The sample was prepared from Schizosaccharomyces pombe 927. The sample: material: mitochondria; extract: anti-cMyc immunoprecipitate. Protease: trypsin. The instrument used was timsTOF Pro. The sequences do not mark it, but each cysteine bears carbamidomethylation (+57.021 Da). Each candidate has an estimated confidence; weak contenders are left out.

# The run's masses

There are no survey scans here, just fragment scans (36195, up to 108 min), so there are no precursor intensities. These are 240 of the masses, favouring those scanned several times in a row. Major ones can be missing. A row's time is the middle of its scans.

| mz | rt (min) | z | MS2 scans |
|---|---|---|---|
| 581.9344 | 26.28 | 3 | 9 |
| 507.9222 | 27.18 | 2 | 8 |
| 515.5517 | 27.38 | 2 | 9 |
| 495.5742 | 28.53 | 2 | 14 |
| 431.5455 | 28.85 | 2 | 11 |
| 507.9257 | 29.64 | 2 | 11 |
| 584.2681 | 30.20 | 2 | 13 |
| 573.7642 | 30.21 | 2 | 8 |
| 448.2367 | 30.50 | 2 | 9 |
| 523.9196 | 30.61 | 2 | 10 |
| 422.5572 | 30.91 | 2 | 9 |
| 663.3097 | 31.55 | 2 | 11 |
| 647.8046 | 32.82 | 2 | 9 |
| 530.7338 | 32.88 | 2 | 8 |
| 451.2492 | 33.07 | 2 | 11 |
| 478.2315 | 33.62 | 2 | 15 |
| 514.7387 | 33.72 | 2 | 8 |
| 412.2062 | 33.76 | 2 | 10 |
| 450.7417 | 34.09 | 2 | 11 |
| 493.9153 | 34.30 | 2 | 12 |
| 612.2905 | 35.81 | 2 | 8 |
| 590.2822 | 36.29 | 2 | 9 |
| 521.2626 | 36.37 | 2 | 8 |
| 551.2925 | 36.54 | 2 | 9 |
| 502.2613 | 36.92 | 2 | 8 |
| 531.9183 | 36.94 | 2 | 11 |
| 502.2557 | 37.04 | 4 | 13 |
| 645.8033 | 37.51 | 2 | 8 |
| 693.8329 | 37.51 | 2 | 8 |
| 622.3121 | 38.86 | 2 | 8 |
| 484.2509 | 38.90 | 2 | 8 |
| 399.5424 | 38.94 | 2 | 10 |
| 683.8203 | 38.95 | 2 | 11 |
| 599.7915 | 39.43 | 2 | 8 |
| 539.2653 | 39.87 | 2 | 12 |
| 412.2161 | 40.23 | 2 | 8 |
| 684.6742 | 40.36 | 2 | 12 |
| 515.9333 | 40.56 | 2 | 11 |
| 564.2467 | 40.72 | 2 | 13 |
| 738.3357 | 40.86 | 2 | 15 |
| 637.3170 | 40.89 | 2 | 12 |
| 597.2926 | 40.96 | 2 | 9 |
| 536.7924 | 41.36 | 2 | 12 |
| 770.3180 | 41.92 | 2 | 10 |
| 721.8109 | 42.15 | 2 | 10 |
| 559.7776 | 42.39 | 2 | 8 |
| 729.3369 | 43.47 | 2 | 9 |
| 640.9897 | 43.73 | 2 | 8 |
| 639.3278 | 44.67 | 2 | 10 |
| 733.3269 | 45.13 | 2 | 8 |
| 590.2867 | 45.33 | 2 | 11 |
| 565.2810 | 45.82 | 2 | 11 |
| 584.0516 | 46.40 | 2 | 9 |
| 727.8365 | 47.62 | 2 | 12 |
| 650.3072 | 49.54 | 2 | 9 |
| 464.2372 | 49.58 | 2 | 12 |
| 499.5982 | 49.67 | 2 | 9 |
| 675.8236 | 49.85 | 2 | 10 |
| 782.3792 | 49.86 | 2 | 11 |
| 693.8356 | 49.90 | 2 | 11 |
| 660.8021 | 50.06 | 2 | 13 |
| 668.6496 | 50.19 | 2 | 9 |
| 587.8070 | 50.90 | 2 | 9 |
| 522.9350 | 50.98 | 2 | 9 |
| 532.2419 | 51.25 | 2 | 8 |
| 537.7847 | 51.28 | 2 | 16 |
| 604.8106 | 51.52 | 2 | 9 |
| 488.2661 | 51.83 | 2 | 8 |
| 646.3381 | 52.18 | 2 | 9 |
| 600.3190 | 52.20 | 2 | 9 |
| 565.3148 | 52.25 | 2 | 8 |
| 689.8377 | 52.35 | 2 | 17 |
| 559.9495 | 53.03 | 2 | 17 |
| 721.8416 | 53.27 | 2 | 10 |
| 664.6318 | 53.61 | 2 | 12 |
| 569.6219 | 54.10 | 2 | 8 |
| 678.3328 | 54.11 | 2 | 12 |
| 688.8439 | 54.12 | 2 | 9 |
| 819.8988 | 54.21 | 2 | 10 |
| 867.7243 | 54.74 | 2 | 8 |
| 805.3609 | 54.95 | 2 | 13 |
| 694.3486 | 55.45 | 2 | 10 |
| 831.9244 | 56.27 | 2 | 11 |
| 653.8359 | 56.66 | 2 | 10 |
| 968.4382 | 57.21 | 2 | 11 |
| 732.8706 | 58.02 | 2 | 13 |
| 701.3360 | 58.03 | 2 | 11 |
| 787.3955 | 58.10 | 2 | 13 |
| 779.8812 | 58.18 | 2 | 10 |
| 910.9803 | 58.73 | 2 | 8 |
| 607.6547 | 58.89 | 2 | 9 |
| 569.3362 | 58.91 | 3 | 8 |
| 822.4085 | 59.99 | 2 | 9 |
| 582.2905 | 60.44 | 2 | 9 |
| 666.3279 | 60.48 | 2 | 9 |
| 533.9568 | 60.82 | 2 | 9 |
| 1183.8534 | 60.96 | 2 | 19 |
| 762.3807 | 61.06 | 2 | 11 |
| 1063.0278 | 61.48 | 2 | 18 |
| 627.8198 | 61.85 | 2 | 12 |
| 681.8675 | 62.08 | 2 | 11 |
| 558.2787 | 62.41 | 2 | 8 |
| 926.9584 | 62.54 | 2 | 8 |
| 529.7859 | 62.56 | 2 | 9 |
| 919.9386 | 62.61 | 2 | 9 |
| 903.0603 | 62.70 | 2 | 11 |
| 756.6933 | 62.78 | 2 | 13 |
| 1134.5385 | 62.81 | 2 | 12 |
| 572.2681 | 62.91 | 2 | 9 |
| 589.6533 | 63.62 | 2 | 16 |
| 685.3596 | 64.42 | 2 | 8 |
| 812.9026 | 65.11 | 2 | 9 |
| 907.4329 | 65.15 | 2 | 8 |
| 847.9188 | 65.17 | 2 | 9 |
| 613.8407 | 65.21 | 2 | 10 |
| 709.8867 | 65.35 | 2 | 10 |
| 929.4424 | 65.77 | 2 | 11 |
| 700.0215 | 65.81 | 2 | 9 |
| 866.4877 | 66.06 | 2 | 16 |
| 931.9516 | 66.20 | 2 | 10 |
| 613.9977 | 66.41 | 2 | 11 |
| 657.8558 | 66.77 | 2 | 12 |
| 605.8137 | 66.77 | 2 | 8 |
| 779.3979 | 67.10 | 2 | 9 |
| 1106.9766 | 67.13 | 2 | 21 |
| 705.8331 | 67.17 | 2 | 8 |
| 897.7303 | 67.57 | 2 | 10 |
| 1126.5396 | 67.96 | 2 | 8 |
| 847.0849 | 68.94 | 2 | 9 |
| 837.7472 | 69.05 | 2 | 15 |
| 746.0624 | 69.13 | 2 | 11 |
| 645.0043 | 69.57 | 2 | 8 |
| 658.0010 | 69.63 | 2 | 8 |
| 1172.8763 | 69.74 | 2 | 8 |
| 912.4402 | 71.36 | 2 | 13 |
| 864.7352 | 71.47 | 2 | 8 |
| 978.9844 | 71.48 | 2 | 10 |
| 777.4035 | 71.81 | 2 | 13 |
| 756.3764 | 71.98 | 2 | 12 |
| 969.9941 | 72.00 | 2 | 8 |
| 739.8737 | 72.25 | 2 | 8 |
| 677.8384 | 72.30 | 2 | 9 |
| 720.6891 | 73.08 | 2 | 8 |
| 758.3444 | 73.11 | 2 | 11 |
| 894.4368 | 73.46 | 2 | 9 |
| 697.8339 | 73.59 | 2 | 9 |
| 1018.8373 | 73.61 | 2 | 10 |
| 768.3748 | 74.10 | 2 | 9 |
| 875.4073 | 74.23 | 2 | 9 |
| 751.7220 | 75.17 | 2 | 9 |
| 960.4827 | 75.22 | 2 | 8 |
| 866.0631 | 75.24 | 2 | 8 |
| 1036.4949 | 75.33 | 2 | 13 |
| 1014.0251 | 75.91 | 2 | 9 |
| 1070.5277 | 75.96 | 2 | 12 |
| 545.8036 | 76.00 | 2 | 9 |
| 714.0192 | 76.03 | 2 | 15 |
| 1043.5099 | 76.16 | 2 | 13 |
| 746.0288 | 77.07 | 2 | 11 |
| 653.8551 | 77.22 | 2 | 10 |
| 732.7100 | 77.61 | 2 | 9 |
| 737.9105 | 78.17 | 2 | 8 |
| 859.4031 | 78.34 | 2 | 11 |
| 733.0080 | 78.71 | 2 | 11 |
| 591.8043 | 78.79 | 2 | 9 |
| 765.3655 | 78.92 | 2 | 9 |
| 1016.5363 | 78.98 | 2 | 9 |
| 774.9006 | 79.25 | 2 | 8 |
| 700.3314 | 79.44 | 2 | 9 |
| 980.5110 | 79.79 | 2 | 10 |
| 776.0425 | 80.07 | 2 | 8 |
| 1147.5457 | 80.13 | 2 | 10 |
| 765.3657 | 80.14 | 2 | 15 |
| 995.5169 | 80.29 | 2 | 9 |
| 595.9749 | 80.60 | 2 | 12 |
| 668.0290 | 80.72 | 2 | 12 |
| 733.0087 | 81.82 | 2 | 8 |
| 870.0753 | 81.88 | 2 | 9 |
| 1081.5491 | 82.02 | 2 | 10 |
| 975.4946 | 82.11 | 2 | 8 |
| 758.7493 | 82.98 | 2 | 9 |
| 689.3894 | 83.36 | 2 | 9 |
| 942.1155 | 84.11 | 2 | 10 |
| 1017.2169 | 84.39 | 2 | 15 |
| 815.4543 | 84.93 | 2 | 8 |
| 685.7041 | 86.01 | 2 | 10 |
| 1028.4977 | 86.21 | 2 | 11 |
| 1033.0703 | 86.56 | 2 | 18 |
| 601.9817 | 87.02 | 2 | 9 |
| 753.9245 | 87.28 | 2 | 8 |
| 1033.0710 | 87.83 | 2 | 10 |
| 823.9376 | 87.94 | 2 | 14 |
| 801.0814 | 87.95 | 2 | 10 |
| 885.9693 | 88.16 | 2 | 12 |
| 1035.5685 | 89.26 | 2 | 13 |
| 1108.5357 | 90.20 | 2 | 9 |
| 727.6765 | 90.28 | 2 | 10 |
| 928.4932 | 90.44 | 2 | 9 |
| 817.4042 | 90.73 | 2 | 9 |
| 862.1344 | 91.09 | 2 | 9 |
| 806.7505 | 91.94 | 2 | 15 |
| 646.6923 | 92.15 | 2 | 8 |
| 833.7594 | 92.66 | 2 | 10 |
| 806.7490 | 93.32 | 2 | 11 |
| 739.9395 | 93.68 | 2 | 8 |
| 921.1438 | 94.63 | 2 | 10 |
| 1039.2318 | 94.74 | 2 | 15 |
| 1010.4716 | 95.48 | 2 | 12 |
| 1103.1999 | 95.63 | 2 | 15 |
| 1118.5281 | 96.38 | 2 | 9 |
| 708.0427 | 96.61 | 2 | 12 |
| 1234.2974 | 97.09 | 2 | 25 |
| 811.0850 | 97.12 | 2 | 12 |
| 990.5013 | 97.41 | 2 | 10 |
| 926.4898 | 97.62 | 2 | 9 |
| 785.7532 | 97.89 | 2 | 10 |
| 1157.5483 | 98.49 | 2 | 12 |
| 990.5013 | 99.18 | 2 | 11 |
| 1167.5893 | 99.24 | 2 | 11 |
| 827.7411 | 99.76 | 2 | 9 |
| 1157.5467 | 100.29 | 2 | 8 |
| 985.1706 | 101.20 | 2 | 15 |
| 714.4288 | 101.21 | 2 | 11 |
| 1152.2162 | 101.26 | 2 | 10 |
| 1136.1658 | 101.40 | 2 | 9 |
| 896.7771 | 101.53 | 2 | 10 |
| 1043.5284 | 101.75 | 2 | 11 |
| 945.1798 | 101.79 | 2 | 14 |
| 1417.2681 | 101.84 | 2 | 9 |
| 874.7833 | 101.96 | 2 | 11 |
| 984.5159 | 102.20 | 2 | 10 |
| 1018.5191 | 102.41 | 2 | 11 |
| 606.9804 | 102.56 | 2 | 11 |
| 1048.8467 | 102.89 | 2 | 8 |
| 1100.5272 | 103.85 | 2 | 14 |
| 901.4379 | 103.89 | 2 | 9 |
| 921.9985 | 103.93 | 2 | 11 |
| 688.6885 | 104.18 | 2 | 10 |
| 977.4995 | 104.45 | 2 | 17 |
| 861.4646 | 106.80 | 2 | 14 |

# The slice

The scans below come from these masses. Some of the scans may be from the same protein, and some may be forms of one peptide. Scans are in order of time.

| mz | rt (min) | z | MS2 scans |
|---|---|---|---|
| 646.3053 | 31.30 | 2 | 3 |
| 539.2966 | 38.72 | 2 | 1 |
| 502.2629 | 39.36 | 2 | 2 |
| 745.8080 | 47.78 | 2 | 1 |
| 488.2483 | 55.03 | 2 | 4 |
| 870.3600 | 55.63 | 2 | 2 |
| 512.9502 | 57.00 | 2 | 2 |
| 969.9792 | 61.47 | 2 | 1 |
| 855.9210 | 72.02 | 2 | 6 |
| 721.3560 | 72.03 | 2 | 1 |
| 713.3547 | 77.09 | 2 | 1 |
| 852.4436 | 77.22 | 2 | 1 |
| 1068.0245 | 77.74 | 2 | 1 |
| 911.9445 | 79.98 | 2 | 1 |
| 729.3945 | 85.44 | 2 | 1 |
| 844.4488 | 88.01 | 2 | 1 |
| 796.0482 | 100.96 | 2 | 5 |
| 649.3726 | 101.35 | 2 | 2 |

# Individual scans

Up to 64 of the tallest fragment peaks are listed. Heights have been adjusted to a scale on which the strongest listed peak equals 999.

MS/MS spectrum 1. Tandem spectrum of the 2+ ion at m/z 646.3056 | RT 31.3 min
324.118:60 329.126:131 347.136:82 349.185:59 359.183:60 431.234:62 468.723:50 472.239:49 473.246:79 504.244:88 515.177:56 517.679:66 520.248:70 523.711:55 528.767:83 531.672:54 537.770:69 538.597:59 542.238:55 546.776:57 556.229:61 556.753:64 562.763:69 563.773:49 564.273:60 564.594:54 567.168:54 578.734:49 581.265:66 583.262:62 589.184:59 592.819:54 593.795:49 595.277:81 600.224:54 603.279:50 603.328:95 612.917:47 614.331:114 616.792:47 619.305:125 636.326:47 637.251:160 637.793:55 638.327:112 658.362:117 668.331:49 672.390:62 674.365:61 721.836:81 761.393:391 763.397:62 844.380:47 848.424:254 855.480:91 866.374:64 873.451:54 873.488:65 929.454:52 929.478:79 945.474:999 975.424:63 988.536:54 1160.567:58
Call: MSQPSSAVNTNR, confident
Annotation:
324.118 60 none
329.126 131 b3-H2O
347.136 82 b3
349.185 59 none
359.183 60 none
431.234 62 none
468.723 50 none
472.239 49 none
473.246 79 y9^2
504.244 88 y4
515.177 56 none
517.679 66 none
520.248 70 none
523.711 55 none
528.767 83 y10-NH3^2
531.672 54 none
537.770 69 none
538.597 59 none
542.238 55 none
546.776 57 none
556.229 61 none
556.753 64 none
562.763 69 none
563.773 49 none
564.273 60 none
564.594 54 none
567.168 54 none
578.734 49 none
581.265 66 none
583.262 62 none
589.184 59 none
592.819 54 none
593.795 49 none
595.277 81 none
600.224 54 none
603.279 50 none
603.328 95 y5
612.917 47 none
614.331 114 none
616.792 47 none
619.305 125 none
636.326 47 none
637.251 160 none
637.793 55 prec-NH3^2
638.327 112 none
658.362 117 none
668.331 49 none
672.390 62 none
674.365 61 y6
721.836 81 none
761.393 391 y7
763.397 62 none
844.380 47 none
848.424 254 y8
855.480 91 none
866.374 64 none
873.451 54 none
873.488 65 none
929.454 52 none
929.478 79 none
945.474 999 y9
975.424 63 none
988.536 54 none
1160.567 58 y11

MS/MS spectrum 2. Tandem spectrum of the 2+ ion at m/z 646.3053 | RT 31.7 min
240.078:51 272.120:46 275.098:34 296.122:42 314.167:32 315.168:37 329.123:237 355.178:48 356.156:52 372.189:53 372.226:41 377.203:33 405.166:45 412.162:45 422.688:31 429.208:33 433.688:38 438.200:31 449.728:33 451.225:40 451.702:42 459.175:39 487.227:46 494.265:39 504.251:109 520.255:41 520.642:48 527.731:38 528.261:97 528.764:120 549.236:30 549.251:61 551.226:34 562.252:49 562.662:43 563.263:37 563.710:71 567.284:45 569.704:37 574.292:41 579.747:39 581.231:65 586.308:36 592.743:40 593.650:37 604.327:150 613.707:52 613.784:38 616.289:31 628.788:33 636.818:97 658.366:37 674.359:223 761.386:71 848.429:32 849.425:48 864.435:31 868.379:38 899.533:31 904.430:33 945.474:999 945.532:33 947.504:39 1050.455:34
The same precursor as scan 1 and at about the same time. The peaks in common include that scan's y4, y6, y7, y8 and y9.
Call: MSQPSSAVNTNR, probable
Annotation:
240.078 51 none
272.120 46 none
275.098 34 none
296.122 42 none
314.167 32 none
315.168 37 internal VNT
329.123 237 b3-H2O
355.178 48 none
356.156 52 none
372.189 53 y7-H2O^2
372.226 41 none
377.203 33 none
405.166 45 none
412.162 45 none
422.688 31 none
429.208 33 internal VNTN
433.688 38 none
438.200 31 none
449.728 33 none
451.225 40 none
451.702 42 none
459.175 39 none
487.227 46 y4-NH3
494.265 39 none
504.251 109 y4
520.255 41 none
520.642 48 none
527.731 38 none
528.261 97 y10-H2O^2
528.764 120 y10-NH3^2
549.236 30 none
549.251 61 none
551.226 34 none
562.252 49 none
562.662 43 none
563.263 37 none
563.710 71 none
567.284 45 none
569.704 37 none
574.292 41 none
579.747 39 none
581.231 65 none
586.308 36 none
592.743 40 none
593.650 37 none
604.327 150 none
613.707 52 none
613.784 38 none
616.289 31 none
628.788 33 none
636.818 97 none
658.366 37 none
674.359 223 y6
761.386 71 y7
848.429 32 y8
849.425 48 none
864.435 31 none
868.379 38 none
899.533 31 none
904.430 33 none
945.474 999 y9
945.532 33 none
947.504 39 none
1050.455 34 none

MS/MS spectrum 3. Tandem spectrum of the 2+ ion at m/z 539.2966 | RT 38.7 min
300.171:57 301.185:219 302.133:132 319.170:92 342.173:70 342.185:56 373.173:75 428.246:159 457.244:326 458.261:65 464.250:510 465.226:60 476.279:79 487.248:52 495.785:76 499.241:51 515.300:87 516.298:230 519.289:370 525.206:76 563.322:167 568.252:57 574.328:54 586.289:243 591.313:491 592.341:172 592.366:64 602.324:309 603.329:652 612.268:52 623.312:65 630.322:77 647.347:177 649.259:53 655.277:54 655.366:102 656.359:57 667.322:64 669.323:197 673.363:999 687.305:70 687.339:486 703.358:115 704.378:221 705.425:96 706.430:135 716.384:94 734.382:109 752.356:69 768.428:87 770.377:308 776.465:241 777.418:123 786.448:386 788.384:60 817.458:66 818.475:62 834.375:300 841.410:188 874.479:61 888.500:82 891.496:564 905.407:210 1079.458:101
Call: SVDAIKYPGK, confident
Annotation:
300.171 57 none
301.185 219 y3
302.133 132 b3
319.170 92 none
342.173 70 none
342.185 56 none
373.173 75 b4
428.246 159 internal DAIK
457.244 326 b9-H2O^2
458.261 65 none
464.250 510 y4
465.226 60 none
476.279 79 none
487.248 52 none
495.785 76 y9^2
499.241 51 none
515.300 87 none
516.298 230 none
519.289 370 none
525.206 76 none
563.322 167 none
568.252 57 none
574.328 54 none
586.289 243 none
591.313 491 none
592.341 172 y5
592.366 64 none
602.324 309 none
603.329 652 none
612.268 52 none
623.312 65 none
630.322 77 none
647.347 177 none
649.259 53 none
655.277 54 none
655.366 102 none
656.359 57 none
667.322 64 none
669.323 197 none
673.363 999 none
687.305 70 none
687.339 486 none
703.358 115 none
704.378 221 none
705.425 96 y6
706.430 135 none
716.384 94 none
734.382 109 none
752.356 69 none
768.428 87 none
770.377 308 none
776.465 241 y7
777.418 123 b7
786.448 386 none
788.384 60 none
817.458 66 none
818.475 62 none
834.375 300 none
841.410 188 none
874.479 61 b8
888.500 82 none
891.496 564 y8
905.407 210 none
1079.458 101 none

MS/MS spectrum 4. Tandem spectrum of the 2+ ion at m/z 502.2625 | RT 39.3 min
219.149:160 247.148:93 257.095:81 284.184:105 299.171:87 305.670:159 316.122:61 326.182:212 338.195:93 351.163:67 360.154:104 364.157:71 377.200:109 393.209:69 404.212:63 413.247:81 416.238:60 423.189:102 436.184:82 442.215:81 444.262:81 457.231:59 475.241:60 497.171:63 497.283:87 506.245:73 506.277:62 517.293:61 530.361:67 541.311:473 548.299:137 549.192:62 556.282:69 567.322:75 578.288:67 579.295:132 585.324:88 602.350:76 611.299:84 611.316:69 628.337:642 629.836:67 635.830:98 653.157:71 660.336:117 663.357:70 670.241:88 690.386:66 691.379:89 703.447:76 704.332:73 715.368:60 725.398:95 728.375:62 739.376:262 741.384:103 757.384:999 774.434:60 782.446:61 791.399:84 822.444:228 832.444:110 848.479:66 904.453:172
Call: VFESPTPAR, confident
Annotation:
219.149 160 a2
247.148 93 b2
257.095 81 none
284.184 105 none
299.171 87 none
305.670 159 y6-H2O^2
316.122 61 none
326.182 212 y3-NH3
338.195 93 none
351.163 67 none
360.154 104 none
364.157 71 none
377.200 109 none
393.209 69 none
404.212 63 none
413.247 81 none
416.238 60 none
423.189 102 none
436.184 82 none
442.215 81 none
444.262 81 y4
457.231 59 none
475.241 60 none
497.171 63 none
497.283 87 none
506.245 73 none
506.277 62 none
517.293 61 none
530.361 67 none
541.311 473 y5
548.299 137 none
549.192 62 none
556.282 69 none
567.322 75 none
578.288 67 none
579.295 132 none
585.324 88 none
602.350 76 none
611.299 84 none
611.316 69 y6-NH3
628.337 642 y6
629.836 67 none
635.830 98 none
653.157 71 none
660.336 117 none
663.357 70 none
670.241 88 none
690.386 66 none
691.379 89 none
703.447 76 none
704.332 73 none
715.368 60 none
725.398 95 none
728.375 62 none
739.376 262 y7-H2O
741.384 103 none
757.384 999 y7
774.434 60 none
782.446 61 none
791.399 84 none
822.444 228 none
832.444 110 none
848.479 66 none
904.453 172 y8

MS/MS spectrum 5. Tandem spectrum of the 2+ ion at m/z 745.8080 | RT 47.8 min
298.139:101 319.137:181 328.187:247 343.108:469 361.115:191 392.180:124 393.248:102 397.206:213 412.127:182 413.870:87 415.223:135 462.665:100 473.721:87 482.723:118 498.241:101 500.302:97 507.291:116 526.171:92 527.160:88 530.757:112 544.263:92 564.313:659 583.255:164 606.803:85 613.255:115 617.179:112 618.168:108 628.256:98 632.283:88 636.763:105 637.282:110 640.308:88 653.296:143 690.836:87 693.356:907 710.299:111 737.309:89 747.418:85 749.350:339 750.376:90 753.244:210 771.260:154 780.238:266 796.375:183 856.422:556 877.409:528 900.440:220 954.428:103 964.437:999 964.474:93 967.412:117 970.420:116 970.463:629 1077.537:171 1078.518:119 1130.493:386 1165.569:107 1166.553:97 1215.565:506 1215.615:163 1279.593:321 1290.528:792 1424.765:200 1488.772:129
Call: EACCNYEGNFVK, confident
Annotation:
298.139 101 none
319.137 181 internal GNF
328.187 247 none
343.108 469 b3-H2O
361.115 191 b3
392.180 124 none
393.248 102 y3
397.206 213 none
412.127 182 none
413.870 87 none
415.223 135 none
462.665 100 none
473.721 87 none
482.723 118 none
498.241 101 none
500.302 97 none
507.291 116 y4
526.171 92 none
527.160 88 none
530.757 112 none
544.263 92 none
564.313 659 y5
583.255 164 none
606.803 85 none
613.255 115 none
617.179 112 b5-H2O
618.168 108 b5-NH3
628.256 98 none
632.283 88 none
636.763 105 y10-H2O^2
637.282 110 none
640.308 88 none
653.296 143 none
690.836 87 none
693.356 907 y6
710.299 111 none
737.309 89 none
747.418 85 none
749.350 339 none
750.376 90 none
753.244 210 none
771.260 154 none
780.238 266 b6-H2O
796.375 183 none
856.422 556 y7
877.409 528 none
900.440 220 none
954.428 103 none
964.437 999 none
964.474 93 none
967.412 117 none
970.420 116 none
970.463 629 y8
1077.537 171 none
1078.518 119 none
1130.493 386 y9
1165.569 107 none
1166.553 97 none
1215.565 506 none
1215.615 163 none
1279.593 321 none
1290.528 792 y10
1424.765 200 none
1488.772 129 none

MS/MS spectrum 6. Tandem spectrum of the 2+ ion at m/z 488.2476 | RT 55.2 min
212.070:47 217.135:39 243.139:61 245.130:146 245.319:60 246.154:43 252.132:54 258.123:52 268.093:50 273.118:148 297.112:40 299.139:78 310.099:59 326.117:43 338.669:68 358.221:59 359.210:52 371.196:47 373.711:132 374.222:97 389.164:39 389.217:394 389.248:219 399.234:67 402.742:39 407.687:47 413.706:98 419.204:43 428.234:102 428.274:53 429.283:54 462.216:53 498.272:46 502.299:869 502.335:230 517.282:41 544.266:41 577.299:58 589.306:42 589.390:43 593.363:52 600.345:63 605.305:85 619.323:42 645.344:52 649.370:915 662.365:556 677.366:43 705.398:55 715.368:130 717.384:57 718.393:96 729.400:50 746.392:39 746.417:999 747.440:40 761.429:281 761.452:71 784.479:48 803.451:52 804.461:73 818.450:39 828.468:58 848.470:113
Call: NDPFIVDR, confident
Annotation:
212.070 47 b2-H2O
217.135 39 internal PF-CO
243.139 61 y4-NH3^2
245.130 146 internal PF
245.319 60 none
246.154 43 none
252.132 54 none
258.123 52 none
268.093 50 none
273.118 148 y2-NH3
297.112 40 none
299.139 78 a3
310.099 59 b3-NH3
326.117 43 none
338.669 68 none
358.221 59 none
359.210 52 none
371.196 47 none
373.711 132 y6^2
374.222 97 none
389.164 39 none
389.217 394 y3
389.248 219 none
399.234 67 none
402.742 39 none
407.687 47 none
413.706 98 none
419.204 43 none
428.234 102 none
428.274 53 none
429.283 54 none
462.216 53 none
498.272 46 none
502.299 869 y4
502.335 230 none
517.282 41 none
544.266 41 none
577.299 58 none
589.306 42 none
589.390 43 none
593.363 52 none
600.345 63 none
605.305 85 none
619.323 42 none
645.344 52 none
649.370 915 y5
662.365 556 none
677.366 43 none
705.398 55 none
715.368 130 none
717.384 57 none
718.393 96 none
729.400 50 y6-NH3
746.392 39 none
746.417 999 y6
747.440 40 none
761.429 281 none
761.452 71 none
784.479 48 none
803.451 52 none
804.461 73 none
818.450 39 none
828.468 58 none
848.470 113 none

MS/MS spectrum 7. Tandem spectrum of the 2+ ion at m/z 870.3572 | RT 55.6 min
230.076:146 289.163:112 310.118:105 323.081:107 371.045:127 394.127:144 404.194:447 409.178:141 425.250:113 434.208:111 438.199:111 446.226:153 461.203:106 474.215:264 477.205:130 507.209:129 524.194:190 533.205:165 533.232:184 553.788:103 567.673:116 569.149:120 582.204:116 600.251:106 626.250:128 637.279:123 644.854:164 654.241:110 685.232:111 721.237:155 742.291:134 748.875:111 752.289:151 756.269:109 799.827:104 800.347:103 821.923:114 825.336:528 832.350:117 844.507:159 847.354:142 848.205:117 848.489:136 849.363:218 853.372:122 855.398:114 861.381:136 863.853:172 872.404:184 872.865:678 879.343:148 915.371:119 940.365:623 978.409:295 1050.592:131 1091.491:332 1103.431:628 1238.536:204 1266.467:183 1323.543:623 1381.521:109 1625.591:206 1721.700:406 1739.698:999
Call: LSGTDYYDYEEDNR, confident
Annotation:
230.076 146 none
289.163 112 y2
310.118 105 none
323.081 107 none
371.045 127 none
394.127 144 none
404.194 447 y3
409.178 141 none
425.250 113 none
434.208 111 none
438.199 111 none
446.226 153 a5
461.203 106 none
474.215 264 b5
477.205 130 none
507.209 129 none
524.194 190 none
533.205 165 none
533.232 184 y4
553.788 103 none
567.673 116 none
569.149 120 none
582.204 116 none
600.251 106 none
626.250 128 none
637.279 123 b6
644.854 164 none
654.241 110 none
685.232 111 none
721.237 155 none
742.291 134 none
748.875 111 none
752.289 151 none
756.269 109 none
799.827 104 none
800.347 103 b7
821.923 114 none
825.336 528 y6
832.350 117 none
844.507 159 none
847.354 142 none
848.205 117 none
848.489 136 none
849.363 218 none
853.372 122 none
855.398 114 none
861.381 136 none
863.853 172 none
872.404 184 none
872.865 678 none
879.343 148 none
915.371 119 b8
940.365 623 y7
978.409 295 none
1050.592 131 none
1091.491 332 none
1103.431 628 y8
1238.536 204 none
1266.467 183 none
1323.543 623 none
1381.521 109 y10
1625.591 206 none
1721.700 406 none
1739.698 999 prec

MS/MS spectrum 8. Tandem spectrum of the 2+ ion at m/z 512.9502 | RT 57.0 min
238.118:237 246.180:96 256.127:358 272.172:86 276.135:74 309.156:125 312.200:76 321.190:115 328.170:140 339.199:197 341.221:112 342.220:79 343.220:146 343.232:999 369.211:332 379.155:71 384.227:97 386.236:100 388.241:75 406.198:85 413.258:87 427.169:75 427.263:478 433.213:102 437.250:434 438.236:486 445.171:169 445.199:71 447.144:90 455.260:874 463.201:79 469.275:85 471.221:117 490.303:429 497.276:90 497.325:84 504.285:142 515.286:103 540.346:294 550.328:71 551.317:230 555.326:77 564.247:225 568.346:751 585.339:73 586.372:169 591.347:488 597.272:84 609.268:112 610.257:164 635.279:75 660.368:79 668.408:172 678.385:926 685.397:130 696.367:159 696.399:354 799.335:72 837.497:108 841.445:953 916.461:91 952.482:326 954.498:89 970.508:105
Call: no confident match

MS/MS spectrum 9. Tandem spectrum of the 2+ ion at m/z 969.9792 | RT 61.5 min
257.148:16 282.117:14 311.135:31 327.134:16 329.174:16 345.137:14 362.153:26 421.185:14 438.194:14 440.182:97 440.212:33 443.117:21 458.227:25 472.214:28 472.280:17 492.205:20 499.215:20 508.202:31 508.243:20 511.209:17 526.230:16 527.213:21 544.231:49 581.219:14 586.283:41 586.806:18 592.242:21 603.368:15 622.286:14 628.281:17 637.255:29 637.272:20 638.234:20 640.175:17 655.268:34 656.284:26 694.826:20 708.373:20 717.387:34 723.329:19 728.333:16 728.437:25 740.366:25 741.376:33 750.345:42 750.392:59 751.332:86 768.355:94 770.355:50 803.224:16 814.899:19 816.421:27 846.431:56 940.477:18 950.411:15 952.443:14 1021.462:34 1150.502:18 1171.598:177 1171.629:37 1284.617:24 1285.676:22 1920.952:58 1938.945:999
Call: FYESQLPVEEDEKGLR, probable
Annotation:
257.148 16 none
282.117 14 none
311.135 31 b2
327.134 16 none
329.174 16 none
345.137 14 internal ESQ
362.153 26 none
421.185 14 none
438.194 14 none
440.182 97 b3
440.212 33 none
443.117 21 none
458.227 25 internal ESQL
472.214 28 none
472.280 17 none
492.205 20 none
499.215 20 a4
508.202 31 internal YESQ
508.243 20 none
511.209 17 none
526.230 16 none
527.213 21 b4
544.231 49 none
581.219 14 none
586.283 41 none
586.806 18 none
592.242 21 none
603.368 15 none
622.286 14 none
628.281 17 none
637.255 29 b5-H2O
637.272 20 none
638.234 20 b5-NH3
640.175 17 none
655.268 34 b5
656.284 26 none
694.826 20 none
708.373 20 none
717.387 34 y6
723.329 19 none
728.333 16 none
728.437 25 none
740.366 25 none
741.376 33 y13-H2O^2
750.345 42 b6-H2O
750.392 59 y13^2
751.332 86 b6-NH3
768.355 94 b6
770.355 50 none
803.224 16 none
814.899 19 y14^2
816.421 27 none
846.431 56 y7
940.477 18 none
950.411 15 none
952.443 14 none
1021.462 34 none
1150.502 18 none
1171.598 177 y10
1171.629 37 none
1284.617 24 none
1285.676 22 none
1920.952 58 none
1938.945 999 prec

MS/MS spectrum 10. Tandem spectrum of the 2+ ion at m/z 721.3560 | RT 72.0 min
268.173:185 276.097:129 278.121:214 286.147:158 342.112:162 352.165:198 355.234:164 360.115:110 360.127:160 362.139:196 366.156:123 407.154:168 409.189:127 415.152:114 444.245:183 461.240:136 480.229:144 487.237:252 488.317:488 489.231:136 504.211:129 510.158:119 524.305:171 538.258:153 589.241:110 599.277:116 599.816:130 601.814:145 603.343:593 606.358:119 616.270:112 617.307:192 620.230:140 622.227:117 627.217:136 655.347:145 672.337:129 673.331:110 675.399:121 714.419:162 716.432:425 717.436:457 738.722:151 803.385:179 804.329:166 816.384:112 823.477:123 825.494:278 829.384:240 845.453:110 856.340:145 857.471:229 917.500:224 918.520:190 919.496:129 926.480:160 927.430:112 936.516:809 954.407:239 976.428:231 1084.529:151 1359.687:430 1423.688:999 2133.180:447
Call: QM(ox)TEGYIDLLSR, probable
Annotation:
268.173 185 none
276.097 129 b2
278.121 214 none
286.147 158 none
342.112 162 none
352.165 198 none
355.234 164 none
360.115 110 none
360.127 160 b3-NH3
362.139 196 none
366.156 123 none
407.154 168 none
409.189 127 none
415.152 114 none
444.245 183 none
461.240 136 none
480.229 144 none
487.237 252 none
488.317 488 y4
489.231 136 none
504.211 129 none
510.158 119 none
524.305 171 none
538.258 153 none
589.241 110 none
599.277 116 none
599.816 130 none
601.814 145 none
603.343 593 y5
606.358 119 none
616.270 112 none
617.307 192 none
620.230 140 none
622.227 117 none
627.217 136 none
655.347 145 none
672.337 129 none
673.331 110 none
675.399 121 none
714.419 162 none
716.432 425 y6
717.436 457 none
738.722 151 none
803.385 179 none
804.329 166 none
816.384 112 none
823.477 123 none
825.494 278 none
829.384 240 none
845.453 110 none
856.340 145 none
857.471 229 none
917.500 224 none
918.520 190 y8-H2O
919.496 129 y8-NH3
926.480 160 none
927.430 112 none
936.516 809 y8
954.407 239 none
976.428 231 none
1084.529 151 none
1359.687 430 none
1423.688 999 none
2133.180 447 none

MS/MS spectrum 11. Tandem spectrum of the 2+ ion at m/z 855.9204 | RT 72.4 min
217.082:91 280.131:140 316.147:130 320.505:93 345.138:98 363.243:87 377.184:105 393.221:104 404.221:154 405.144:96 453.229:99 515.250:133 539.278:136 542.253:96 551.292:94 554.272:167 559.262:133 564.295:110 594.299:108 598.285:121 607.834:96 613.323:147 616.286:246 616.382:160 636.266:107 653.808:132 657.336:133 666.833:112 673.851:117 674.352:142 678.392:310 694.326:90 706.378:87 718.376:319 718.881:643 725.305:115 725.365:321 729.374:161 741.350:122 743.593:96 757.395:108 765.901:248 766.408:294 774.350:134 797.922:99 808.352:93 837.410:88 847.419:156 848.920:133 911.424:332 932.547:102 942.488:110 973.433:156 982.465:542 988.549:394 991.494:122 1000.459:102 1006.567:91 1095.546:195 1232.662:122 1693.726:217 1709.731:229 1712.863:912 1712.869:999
Call: VSEAQTLAGEWTGYAK, probable
Annotation:
217.082 91 none
280.131 140 none
316.147 130 b3
320.505 93 none
345.138 98 none
363.243 87 none
377.184 105 none
393.221 104 none
404.221 154 none
405.144 96 none
453.229 99 none
515.250 133 b5
539.278 136 y5
542.253 96 none
551.292 94 none
554.272 167 none
559.262 133 none
564.295 110 none
594.299 108 none
598.285 121 b6-H2O
607.834 96 none
613.323 147 none
616.286 246 b6
616.382 160 none
636.266 107 none
653.808 132 none
657.336 133 none
666.833 112 none
673.851 117 none
674.352 142 none
678.392 310 none
694.326 90 none
706.378 87 none
718.376 319 none
718.881 643 none
725.305 115 none
725.365 321 y6
729.374 161 b7
741.350 122 none
743.593 96 none
757.395 108 none
765.901 248 none
766.408 294 none
774.350 134 none
797.922 99 none
808.352 93 none
837.410 88 none
847.419 156 prec-NH3^2
848.920 133 none
911.424 332 y8
932.547 102 none
942.488 110 none
973.433 156 none
982.465 542 y9
988.549 394 none
991.494 122 none
1000.459 102 none
1006.567 91 none
1095.546 195 y10
1232.662 122 none
1693.726 217 none
1709.731 229 none
1712.863 912 none
1712.869 999 none

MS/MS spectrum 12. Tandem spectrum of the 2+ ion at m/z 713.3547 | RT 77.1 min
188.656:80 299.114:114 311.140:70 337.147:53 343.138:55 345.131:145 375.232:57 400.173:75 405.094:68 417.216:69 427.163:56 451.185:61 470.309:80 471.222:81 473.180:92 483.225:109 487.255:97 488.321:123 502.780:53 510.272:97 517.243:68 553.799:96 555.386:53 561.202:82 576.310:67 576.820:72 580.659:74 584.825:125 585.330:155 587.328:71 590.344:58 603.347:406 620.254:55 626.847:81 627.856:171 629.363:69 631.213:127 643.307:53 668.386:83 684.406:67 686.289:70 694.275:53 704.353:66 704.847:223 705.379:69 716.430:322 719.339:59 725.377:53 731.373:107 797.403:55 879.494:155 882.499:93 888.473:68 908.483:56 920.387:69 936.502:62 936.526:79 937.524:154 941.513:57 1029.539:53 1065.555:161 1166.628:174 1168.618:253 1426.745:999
Compared with scan 10, the neutral mass is about 16.00 Da lighter. The peaks in common include scan 10's y4, y5, y6 and y8.
Call: QMTEGYIDLLSR, confident
Annotation:
188.656 80 none
299.114 114 none
311.140 70 none
337.147 53 none
343.138 55 b3-H2O
345.131 145 none
375.232 57 y3
400.173 75 none
405.094 68 none
417.216 69 none
427.163 56 none
451.185 61 internal TEGY
470.309 80 y4-H2O
471.222 81 none
473.180 92 none
483.225 109 none
487.255 97 none
488.321 123 y4
502.780 53 none
510.272 97 none
517.243 68 none
553.799 96 none
555.386 53 none
561.202 82 none
576.310 67 none
576.820 72 none
580.659 74 none
584.825 125 none
585.330 155 y5-H2O
587.328 71 none
590.344 58 none
603.347 406 y5
620.254 55 none
626.847 81 none
627.856 171 none
629.363 69 none
631.213 127 none
643.307 53 none
668.386 83 none
684.406 67 none
686.289 70 none
694.275 53 none
704.353 66 prec-H2O^2
704.847 223 prec-NH3^2
705.379 69 none
716.430 322 y6
719.339 59 none
725.377 53 none
731.373 107 none
797.403 55 none
879.494 155 y7
882.499 93 none
888.473 68 none
908.483 56 none
920.387 69 b8-H2O
936.502 62 none
936.526 79 y8
937.524 154 none
941.513 57 none
1029.539 53 none
1065.555 161 y9
1166.628 174 y10
1168.618 253 none
1426.745 999 none

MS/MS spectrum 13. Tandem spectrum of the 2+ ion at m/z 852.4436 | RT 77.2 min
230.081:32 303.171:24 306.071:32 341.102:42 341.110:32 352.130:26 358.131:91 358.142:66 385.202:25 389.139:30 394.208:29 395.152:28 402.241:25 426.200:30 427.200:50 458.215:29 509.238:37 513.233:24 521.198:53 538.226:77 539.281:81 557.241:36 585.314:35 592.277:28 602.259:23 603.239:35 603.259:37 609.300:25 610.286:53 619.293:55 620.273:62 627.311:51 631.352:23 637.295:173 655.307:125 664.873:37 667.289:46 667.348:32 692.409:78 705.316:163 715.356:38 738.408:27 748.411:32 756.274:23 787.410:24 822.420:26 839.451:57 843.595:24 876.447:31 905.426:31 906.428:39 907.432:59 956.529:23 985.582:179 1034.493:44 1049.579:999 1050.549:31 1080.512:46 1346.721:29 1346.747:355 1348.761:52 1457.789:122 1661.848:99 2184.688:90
Call: NDQPTVPIM(ox)AGYLIR, probable
Annotation:
230.081 32 b2
303.171 24 none
306.071 32 none
341.102 42 none
341.110 32 b3-NH3
352.130 26 none
358.131 91 b3
358.142 66 none
385.202 25 none
389.139 30 none
394.208 29 none
395.152 28 none
402.241 25 none
426.200 30 none
427.200 50 none
458.215 29 none
509.238 37 none
513.233 24 none
521.198 53 none
538.226 77 b5-H2O
539.281 81 none
557.241 36 none
585.314 35 none
592.277 28 none
602.259 23 none
603.239 35 none
603.259 37 none
609.300 25 none
610.286 53 none
619.293 55 none
620.273 62 none
627.311 51 a6
631.352 23 none
637.295 173 b6-H2O
655.307 125 b6
664.873 37 y12-H2O^2
667.289 46 none
667.348 32 none
692.409 78 y6
705.316 163 none
715.356 38 none
738.408 27 none
748.411 32 none
756.274 23 none
787.410 24 none
822.420 26 y7-NH3
839.451 57 y7
843.595 24 none
876.447 31 none
905.426 31 none
906.428 39 none
907.432 59 none
956.529 23 none
985.582 179 y9-CH4SO
1034.493 44 none
1049.579 999 y9
1050.549 31 none
1080.512 46 none
1346.721 29 none
1346.747 355 y12
1348.761 52 none
1457.789 122 y13-NH3
1661.848 99 none
2184.688 90 none

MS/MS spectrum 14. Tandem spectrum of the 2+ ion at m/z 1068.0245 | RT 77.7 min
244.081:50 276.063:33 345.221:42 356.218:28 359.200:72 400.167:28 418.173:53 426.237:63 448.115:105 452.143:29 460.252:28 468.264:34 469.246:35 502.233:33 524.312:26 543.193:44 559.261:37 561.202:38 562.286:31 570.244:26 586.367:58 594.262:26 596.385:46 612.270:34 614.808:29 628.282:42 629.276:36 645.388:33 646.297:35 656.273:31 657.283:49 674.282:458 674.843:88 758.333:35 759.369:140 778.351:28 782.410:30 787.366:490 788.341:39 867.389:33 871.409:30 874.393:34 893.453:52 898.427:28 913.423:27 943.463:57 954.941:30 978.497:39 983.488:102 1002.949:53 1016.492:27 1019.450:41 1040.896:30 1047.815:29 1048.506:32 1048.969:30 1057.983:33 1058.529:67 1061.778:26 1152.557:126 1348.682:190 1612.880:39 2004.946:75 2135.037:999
Call: ILDCGDIPVSSYDNQLAVR, confident
Annotation:
244.081 50 none
276.063 33 none
345.221 42 y3
356.218 28 none
359.200 72 none
400.167 28 none
418.173 53 none
426.237 63 none
448.115 105 internal DCGD
452.143 29 none
460.252 28 none
468.264 34 none
469.246 35 none
502.233 33 b4
524.312 26 none
543.193 44 none
559.261 37 b5
561.202 38 none
562.286 31 none
570.244 26 none
586.367 58 y5
594.262 26 none
596.385 46 none
612.270 34 none
614.808 29 none
628.282 42 none
629.276 36 none
645.388 33 none
646.297 35 none
656.273 31 b6-H2O
657.283 49 none
674.282 458 b6
674.843 88 y12^2
758.333 35 none
759.369 140 a7
778.351 28 none
782.410 30 none
787.366 490 b7
788.341 39 none
867.389 33 none
871.409 30 none
874.393 34 none
893.453 52 none
898.427 28 none
913.423 27 none
943.463 57 none
954.941 30 y17^2
978.497 39 y8
983.488 102 b9
1002.949 53 none
1016.492 27 none
1019.450 41 none
1040.896 30 none
1047.815 29 none
1048.506 32 y9-NH3
1048.969 30 none
1057.983 33 none
1058.529 67 none
1061.778 26 none
1152.557 126 y10
1348.682 190 y12
1612.880 39 none
2004.946 75 y18-NH3
2135.037 999 prec

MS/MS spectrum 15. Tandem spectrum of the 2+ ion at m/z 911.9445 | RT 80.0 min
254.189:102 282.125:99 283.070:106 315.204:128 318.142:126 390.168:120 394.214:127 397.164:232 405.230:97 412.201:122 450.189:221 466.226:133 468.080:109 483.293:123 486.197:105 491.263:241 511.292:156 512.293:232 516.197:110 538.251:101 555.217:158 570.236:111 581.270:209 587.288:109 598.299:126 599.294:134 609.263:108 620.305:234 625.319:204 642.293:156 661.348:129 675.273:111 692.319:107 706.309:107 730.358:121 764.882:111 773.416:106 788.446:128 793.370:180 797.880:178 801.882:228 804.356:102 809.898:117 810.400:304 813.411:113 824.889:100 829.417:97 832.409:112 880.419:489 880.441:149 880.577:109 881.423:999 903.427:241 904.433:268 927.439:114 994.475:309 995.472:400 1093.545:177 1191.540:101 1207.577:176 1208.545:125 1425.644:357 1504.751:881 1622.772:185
Call: GFNPSLNVNPYESWAK, confident
Annotation:
254.189 102 none
282.125 99 none
283.070 106 none
315.204 128 none
318.142 126 none
390.168 120 internal PYE
394.214 127 none
397.164 232 none
405.230 97 none
412.201 122 none
450.189 221 none
466.226 133 none
468.080 109 none
483.293 123 none
486.197 105 b5-NH3
491.263 241 y4
511.292 156 internal PSLNV
512.293 232 none
516.197 110 none
538.251 101 none
555.217 158 none
570.236 111 none
581.270 209 none
587.288 109 none
598.299 126 b6-H2O
599.294 134 b6-NH3
609.263 108 none
620.305 234 y5
625.319 204 none
642.293 156 none
661.348 129 none
675.273 111 none
692.319 107 none
706.309 107 none
730.358 121 b7
764.882 111 none
773.416 106 none
788.446 128 none
793.370 180 none
797.880 178 none
801.882 228 none
804.356 102 none
809.898 117 y14^2
810.400 304 none
813.411 113 none
824.889 100 none
829.417 97 b8
832.409 112 none
880.419 489 y7
880.441 149 none
880.577 109 none
881.423 999 none
903.427 241 prec-NH3^2
904.433 268 none
927.439 114 none
994.475 309 y8
995.472 400 none
1093.545 177 y9
1191.540 101 none
1207.577 176 y10
1208.545 125 none
1425.644 357 none
1504.751 881 y13
1622.772 185 none

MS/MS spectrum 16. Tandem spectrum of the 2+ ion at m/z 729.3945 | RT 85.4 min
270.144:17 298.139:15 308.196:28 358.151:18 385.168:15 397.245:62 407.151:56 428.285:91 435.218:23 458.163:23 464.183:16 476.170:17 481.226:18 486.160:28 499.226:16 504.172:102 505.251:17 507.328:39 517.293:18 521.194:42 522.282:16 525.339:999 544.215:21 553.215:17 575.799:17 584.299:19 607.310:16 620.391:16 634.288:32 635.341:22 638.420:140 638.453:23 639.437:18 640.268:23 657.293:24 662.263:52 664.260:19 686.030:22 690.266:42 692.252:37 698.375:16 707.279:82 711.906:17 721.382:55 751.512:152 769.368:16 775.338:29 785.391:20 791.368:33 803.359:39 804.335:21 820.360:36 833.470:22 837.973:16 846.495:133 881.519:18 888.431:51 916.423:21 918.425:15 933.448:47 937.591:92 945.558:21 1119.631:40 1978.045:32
Call: YGEGNWLLPPIAK, confident
Annotation:
270.144 17 none
298.139 15 none
308.196 28 internal LPP
358.151 18 internal GNW
385.168 15 none
397.245 62 none
407.151 56 b4
428.285 91 y4
435.218 23 none
458.163 23 none
464.183 16 none
476.170 17 none
481.226 18 none
486.160 28 none
499.226 16 none
504.172 102 b5-NH3
505.251 17 none
507.328 39 none
517.293 18 none
521.194 42 b5
522.282 16 none
525.339 999 y5
544.215 21 none
553.215 17 none
575.799 17 none
584.299 19 none
607.310 16 none
620.391 16 none
634.288 32 none
635.341 22 none
638.420 140 y6
638.453 23 none
639.437 18 none
640.268 23 none
657.293 24 none
662.263 52 none
664.260 19 none
686.030 22 none
690.266 42 none
692.252 37 none
698.375 16 none
707.279 82 b6
711.906 17 none
721.382 55 none
751.512 152 y7
769.368 16 none
775.338 29 none
785.391 20 none
791.368 33 none
803.359 39 none
804.335 21 none
820.360 36 b7
833.470 22 none
837.973 16 none
846.495 133 none
881.519 18 none
888.431 51 none
916.423 21 b8-NH3
918.425 15 none
933.448 47 b8
937.591 92 y8
945.558 21 none
1119.631 40 none
1978.045 32 none

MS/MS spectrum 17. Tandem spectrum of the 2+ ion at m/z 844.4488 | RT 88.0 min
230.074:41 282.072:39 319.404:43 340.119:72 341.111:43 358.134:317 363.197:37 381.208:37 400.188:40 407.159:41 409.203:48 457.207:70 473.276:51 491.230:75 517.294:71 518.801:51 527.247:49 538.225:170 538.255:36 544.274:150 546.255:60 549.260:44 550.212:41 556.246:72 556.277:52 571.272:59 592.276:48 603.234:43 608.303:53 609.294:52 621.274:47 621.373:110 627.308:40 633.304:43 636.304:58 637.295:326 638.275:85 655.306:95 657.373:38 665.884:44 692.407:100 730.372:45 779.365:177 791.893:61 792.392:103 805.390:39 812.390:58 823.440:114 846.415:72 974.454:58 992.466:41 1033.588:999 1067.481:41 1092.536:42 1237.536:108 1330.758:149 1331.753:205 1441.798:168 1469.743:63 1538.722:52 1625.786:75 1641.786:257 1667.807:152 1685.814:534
Relative to scan 13, the neutral mass is about 15.99 Da lighter. The peaks in common include scan 13's b2, b3, b6 and y6. Moved by the same mass: scan 13's y9 to 1033.588, y12 to 1330.758.
Call: NDQPTVPIMAGYLIR, confident
Annotation:
230.074 41 b2
282.072 39 none
319.404 43 none
340.119 72 b3-H2O
341.111 43 b3-NH3
358.134 317 b3
363.197 37 none
381.208 37 none
400.188 40 none
407.159 41 none
409.203 48 none
457.207 70 none
473.276 51 none
491.230 75 none
517.294 71 y9^2
518.801 51 none
527.247 49 none
538.225 170 b5-H2O
538.255 36 none
544.274 150 none
546.255 60 none
549.260 44 none
550.212 41 none
556.246 72 b5
556.277 52 none
571.272 59 none
592.276 48 none
603.234 43 none
608.303 53 none
609.294 52 none
621.274 47 none
621.373 110 y5
627.308 40 a6
633.304 43 internal PIMAGY
636.304 58 none
637.295 326 b6-H2O
638.275 85 b6-NH3
655.306 95 b6
657.373 38 y12-NH3^2
665.884 44 y12^2
692.407 100 y6
730.372 45 none
779.365 177 none
791.893 61 none
792.392 103 none
805.390 39 none
812.390 58 none
823.440 114 y7
846.415 72 none
974.454 58 none
992.466 41 none
1033.588 999 y9
1067.481 41 none
1092.536 42 none
1237.536 108 none
1330.758 149 y12
1331.753 205 y12 M+1
1441.798 168 y13-NH3
1469.743 63 none
1538.722 52 none
1625.786 75 none
1641.786 257 none
1667.807 152 none
1685.814 534 none

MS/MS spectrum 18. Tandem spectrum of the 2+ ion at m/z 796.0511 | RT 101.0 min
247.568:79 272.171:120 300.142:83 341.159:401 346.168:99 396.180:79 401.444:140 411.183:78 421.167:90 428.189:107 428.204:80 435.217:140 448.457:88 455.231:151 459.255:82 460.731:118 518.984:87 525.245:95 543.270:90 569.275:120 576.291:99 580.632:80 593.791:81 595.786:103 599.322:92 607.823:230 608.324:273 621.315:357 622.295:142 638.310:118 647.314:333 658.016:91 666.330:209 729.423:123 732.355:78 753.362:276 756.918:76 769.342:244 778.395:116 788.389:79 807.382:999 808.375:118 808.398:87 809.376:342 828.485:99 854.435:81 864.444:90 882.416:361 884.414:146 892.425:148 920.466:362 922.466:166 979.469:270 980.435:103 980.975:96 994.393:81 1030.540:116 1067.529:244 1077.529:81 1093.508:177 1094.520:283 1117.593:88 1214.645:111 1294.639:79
Call: no peptide assigned

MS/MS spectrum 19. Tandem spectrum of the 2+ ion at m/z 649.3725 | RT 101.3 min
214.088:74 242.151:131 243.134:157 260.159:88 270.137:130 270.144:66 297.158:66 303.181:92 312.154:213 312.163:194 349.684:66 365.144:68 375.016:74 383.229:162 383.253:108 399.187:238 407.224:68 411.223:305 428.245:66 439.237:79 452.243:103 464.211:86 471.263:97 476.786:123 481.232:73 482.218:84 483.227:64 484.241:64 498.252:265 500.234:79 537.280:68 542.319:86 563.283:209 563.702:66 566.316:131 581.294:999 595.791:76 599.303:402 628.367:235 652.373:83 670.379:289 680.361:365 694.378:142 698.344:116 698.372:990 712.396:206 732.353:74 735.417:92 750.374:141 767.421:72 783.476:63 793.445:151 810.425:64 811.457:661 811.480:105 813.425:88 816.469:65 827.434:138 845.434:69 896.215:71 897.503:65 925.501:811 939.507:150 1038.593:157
Call: VPDVSTVLNLQL, confident
Annotation:
214.088 74 none
242.151 131 y2-H2O
243.134 157 y2-NH3
260.159 88 y2
270.137 130 none
270.144 66 none
297.158 66 none
303.181 92 none
312.154 213 b3
312.163 194 none
349.684 66 none
365.144 68 none
375.016 74 none
383.229 162 a4
383.253 108 none
399.187 238 internal PDVS
407.224 68 none
411.223 305 b4
428.245 66 none
439.237 79 none
452.243 103 none
464.211 86 none
471.263 97 none
476.786 123 none
481.232 73 none
482.218 84 none
483.227 64 none
484.241 64 none
498.252 265 b5
500.234 79 internal PDVST
537.280 68 none
542.319 86 none
563.283 209 none
563.702 66 none
566.316 131 none
581.294 999 b6-H2O
595.791 76 none
599.303 402 b6
628.367 235 none
652.373 83 none
670.379 289 a7
680.361 365 b7-H2O
694.378 142 none
698.344 116 none
698.372 990 b7
712.396 206 none
732.353 74 none
735.417 92 none
750.374 141 none
767.421 72 none
783.476 63 none
793.445 151 b8-H2O
810.425 64 none
811.457 661 b8
811.480 105 none
813.425 88 none
816.469 65 none
827.434 138 none
845.434 69 none
896.215 71 none
897.503 65 a9
925.501 811 b9
939.507 150 none
1038.593 157 b10

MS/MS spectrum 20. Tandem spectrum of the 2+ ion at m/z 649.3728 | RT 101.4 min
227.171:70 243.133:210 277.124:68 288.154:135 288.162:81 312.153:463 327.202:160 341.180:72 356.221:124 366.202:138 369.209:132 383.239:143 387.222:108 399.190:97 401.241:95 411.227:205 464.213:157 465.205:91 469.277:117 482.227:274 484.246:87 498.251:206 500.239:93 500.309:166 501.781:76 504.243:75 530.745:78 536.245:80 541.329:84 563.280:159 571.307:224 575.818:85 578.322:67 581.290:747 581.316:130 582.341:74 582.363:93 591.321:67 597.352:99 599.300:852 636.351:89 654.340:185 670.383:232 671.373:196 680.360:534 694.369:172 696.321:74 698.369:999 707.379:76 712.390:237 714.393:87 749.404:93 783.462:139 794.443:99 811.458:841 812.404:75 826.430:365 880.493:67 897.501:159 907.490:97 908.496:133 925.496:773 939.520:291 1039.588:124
The same precursor as scan 19 and at about the same time. Recurring here: scan 19's b3, b4, b5, b6, b7, b8 and b9.
Call: VPDVSTVLNLQL, confident
Annotation:
227.171 70 none
243.133 210 y2-NH3
277.124 68 none
288.154 135 internal VST
288.162 81 none
312.153 463 b3
327.202 160 internal VLN
341.180 72 none
356.221 124 y3-NH3
366.202 138 none
369.209 132 none
383.239 143 none
387.222 108 internal VSTV
399.190 97 none
401.241 95 internal STVL
411.227 205 b4
464.213 157 none
465.205 91 none
469.277 117 y4-H2O
482.227 274 none
484.246 87 none
498.251 206 b5
500.239 93 none
500.309 166 none
501.781 76 none
504.243 75 none
530.745 78 none
536.245 80 none
541.329 84 none
563.280 159 none
571.307 224 a6
575.818 85 none
578.322 67 none
581.290 747 b6-H2O
581.316 130 none
582.341 74 none
582.363 93 none
591.321 67 none
597.352 99 none
599.300 852 b6
636.351 89 none
654.340 185 none
670.383 232 none
671.373 196 none
680.360 534 b7-H2O
694.369 172 none
696.321 74 none
698.369 999 b7
707.379 76 none
712.390 237 none
714.393 87 none
749.404 93 none
783.462 139 y7-NH3
794.443 99 none
811.458 841 b8
812.404 75 none
826.430 365 none
880.493 67 none
897.501 159 a9
907.490 97 b9-H2O
908.496 133 none
925.496 773 b9
939.520 291 none
1039.588 124 none

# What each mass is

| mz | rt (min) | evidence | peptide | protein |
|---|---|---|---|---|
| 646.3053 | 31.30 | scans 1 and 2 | MSQPSSAVNTNR | slm1 |
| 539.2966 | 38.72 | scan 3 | SVDAIKYPGK | slm1 |
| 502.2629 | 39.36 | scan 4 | VFESPTPAR | SPAC2F7.02c |
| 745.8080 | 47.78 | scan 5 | EACCNYEGNFVK | SPAC2F7.02c |
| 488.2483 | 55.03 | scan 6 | NDPFIVDR | slm1 |
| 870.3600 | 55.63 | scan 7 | LSGTDYYDYEEDNR | SPBC8E4.03 |
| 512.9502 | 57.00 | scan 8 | no label | - |
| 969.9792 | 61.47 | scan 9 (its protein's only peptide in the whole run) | FYESQLPVEEDEKGLR | pet117 (rests on one peptide) |
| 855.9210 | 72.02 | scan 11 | VSEAQTLAGEWTGYAK | slm1 |
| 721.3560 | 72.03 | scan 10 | QM(ox)TEGYIDLLSR | SPBC8E4.03 |
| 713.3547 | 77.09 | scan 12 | QMTEGYIDLLSR | SPBC8E4.03 |
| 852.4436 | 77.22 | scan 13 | NDQPTVPIM(ox)AGYLIR | slm1 |
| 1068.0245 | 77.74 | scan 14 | ILDCGDIPVSSYDNQLAVR | SPBC8E4.03 |
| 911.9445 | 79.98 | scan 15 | GFNPSLNVNPYESWAK | SPBC8E4.03 |
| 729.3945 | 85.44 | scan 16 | YGEGNWLLPPIAK | SPAC2F7.02c |
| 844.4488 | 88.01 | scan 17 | NDQPTVPIMAGYLIR | slm1 |
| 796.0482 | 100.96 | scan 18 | no label | - |
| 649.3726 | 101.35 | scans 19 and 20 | VPDVSTVLNLQL | SPAC2F7.02c |

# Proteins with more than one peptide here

- Scans 1, 2, 3, 6, 11, 13 and 17: 5 peptides of Cytoskeletal signaling protein slm1 (slm1, O94447). These scans cover residues 183-190, 256-271, 285-309 and 450-461 of its 498 residues.
- Scans 4, 5, 16, 19 and 20: 4 peptides of Uncharacterized protein C2F7.02c (SPAC2F7.02c, Q09695). These scans cover residues 78-86, 140-152, 246-257 and 314-325 of its 325 residues.
- Scans 7, 10, 12, 14 and 15: 4 peptides of Putative agmatinase 2 (SPBC8E4.03, O42887). These scans cover residues 127-173 and 281-294 of its 413 residues.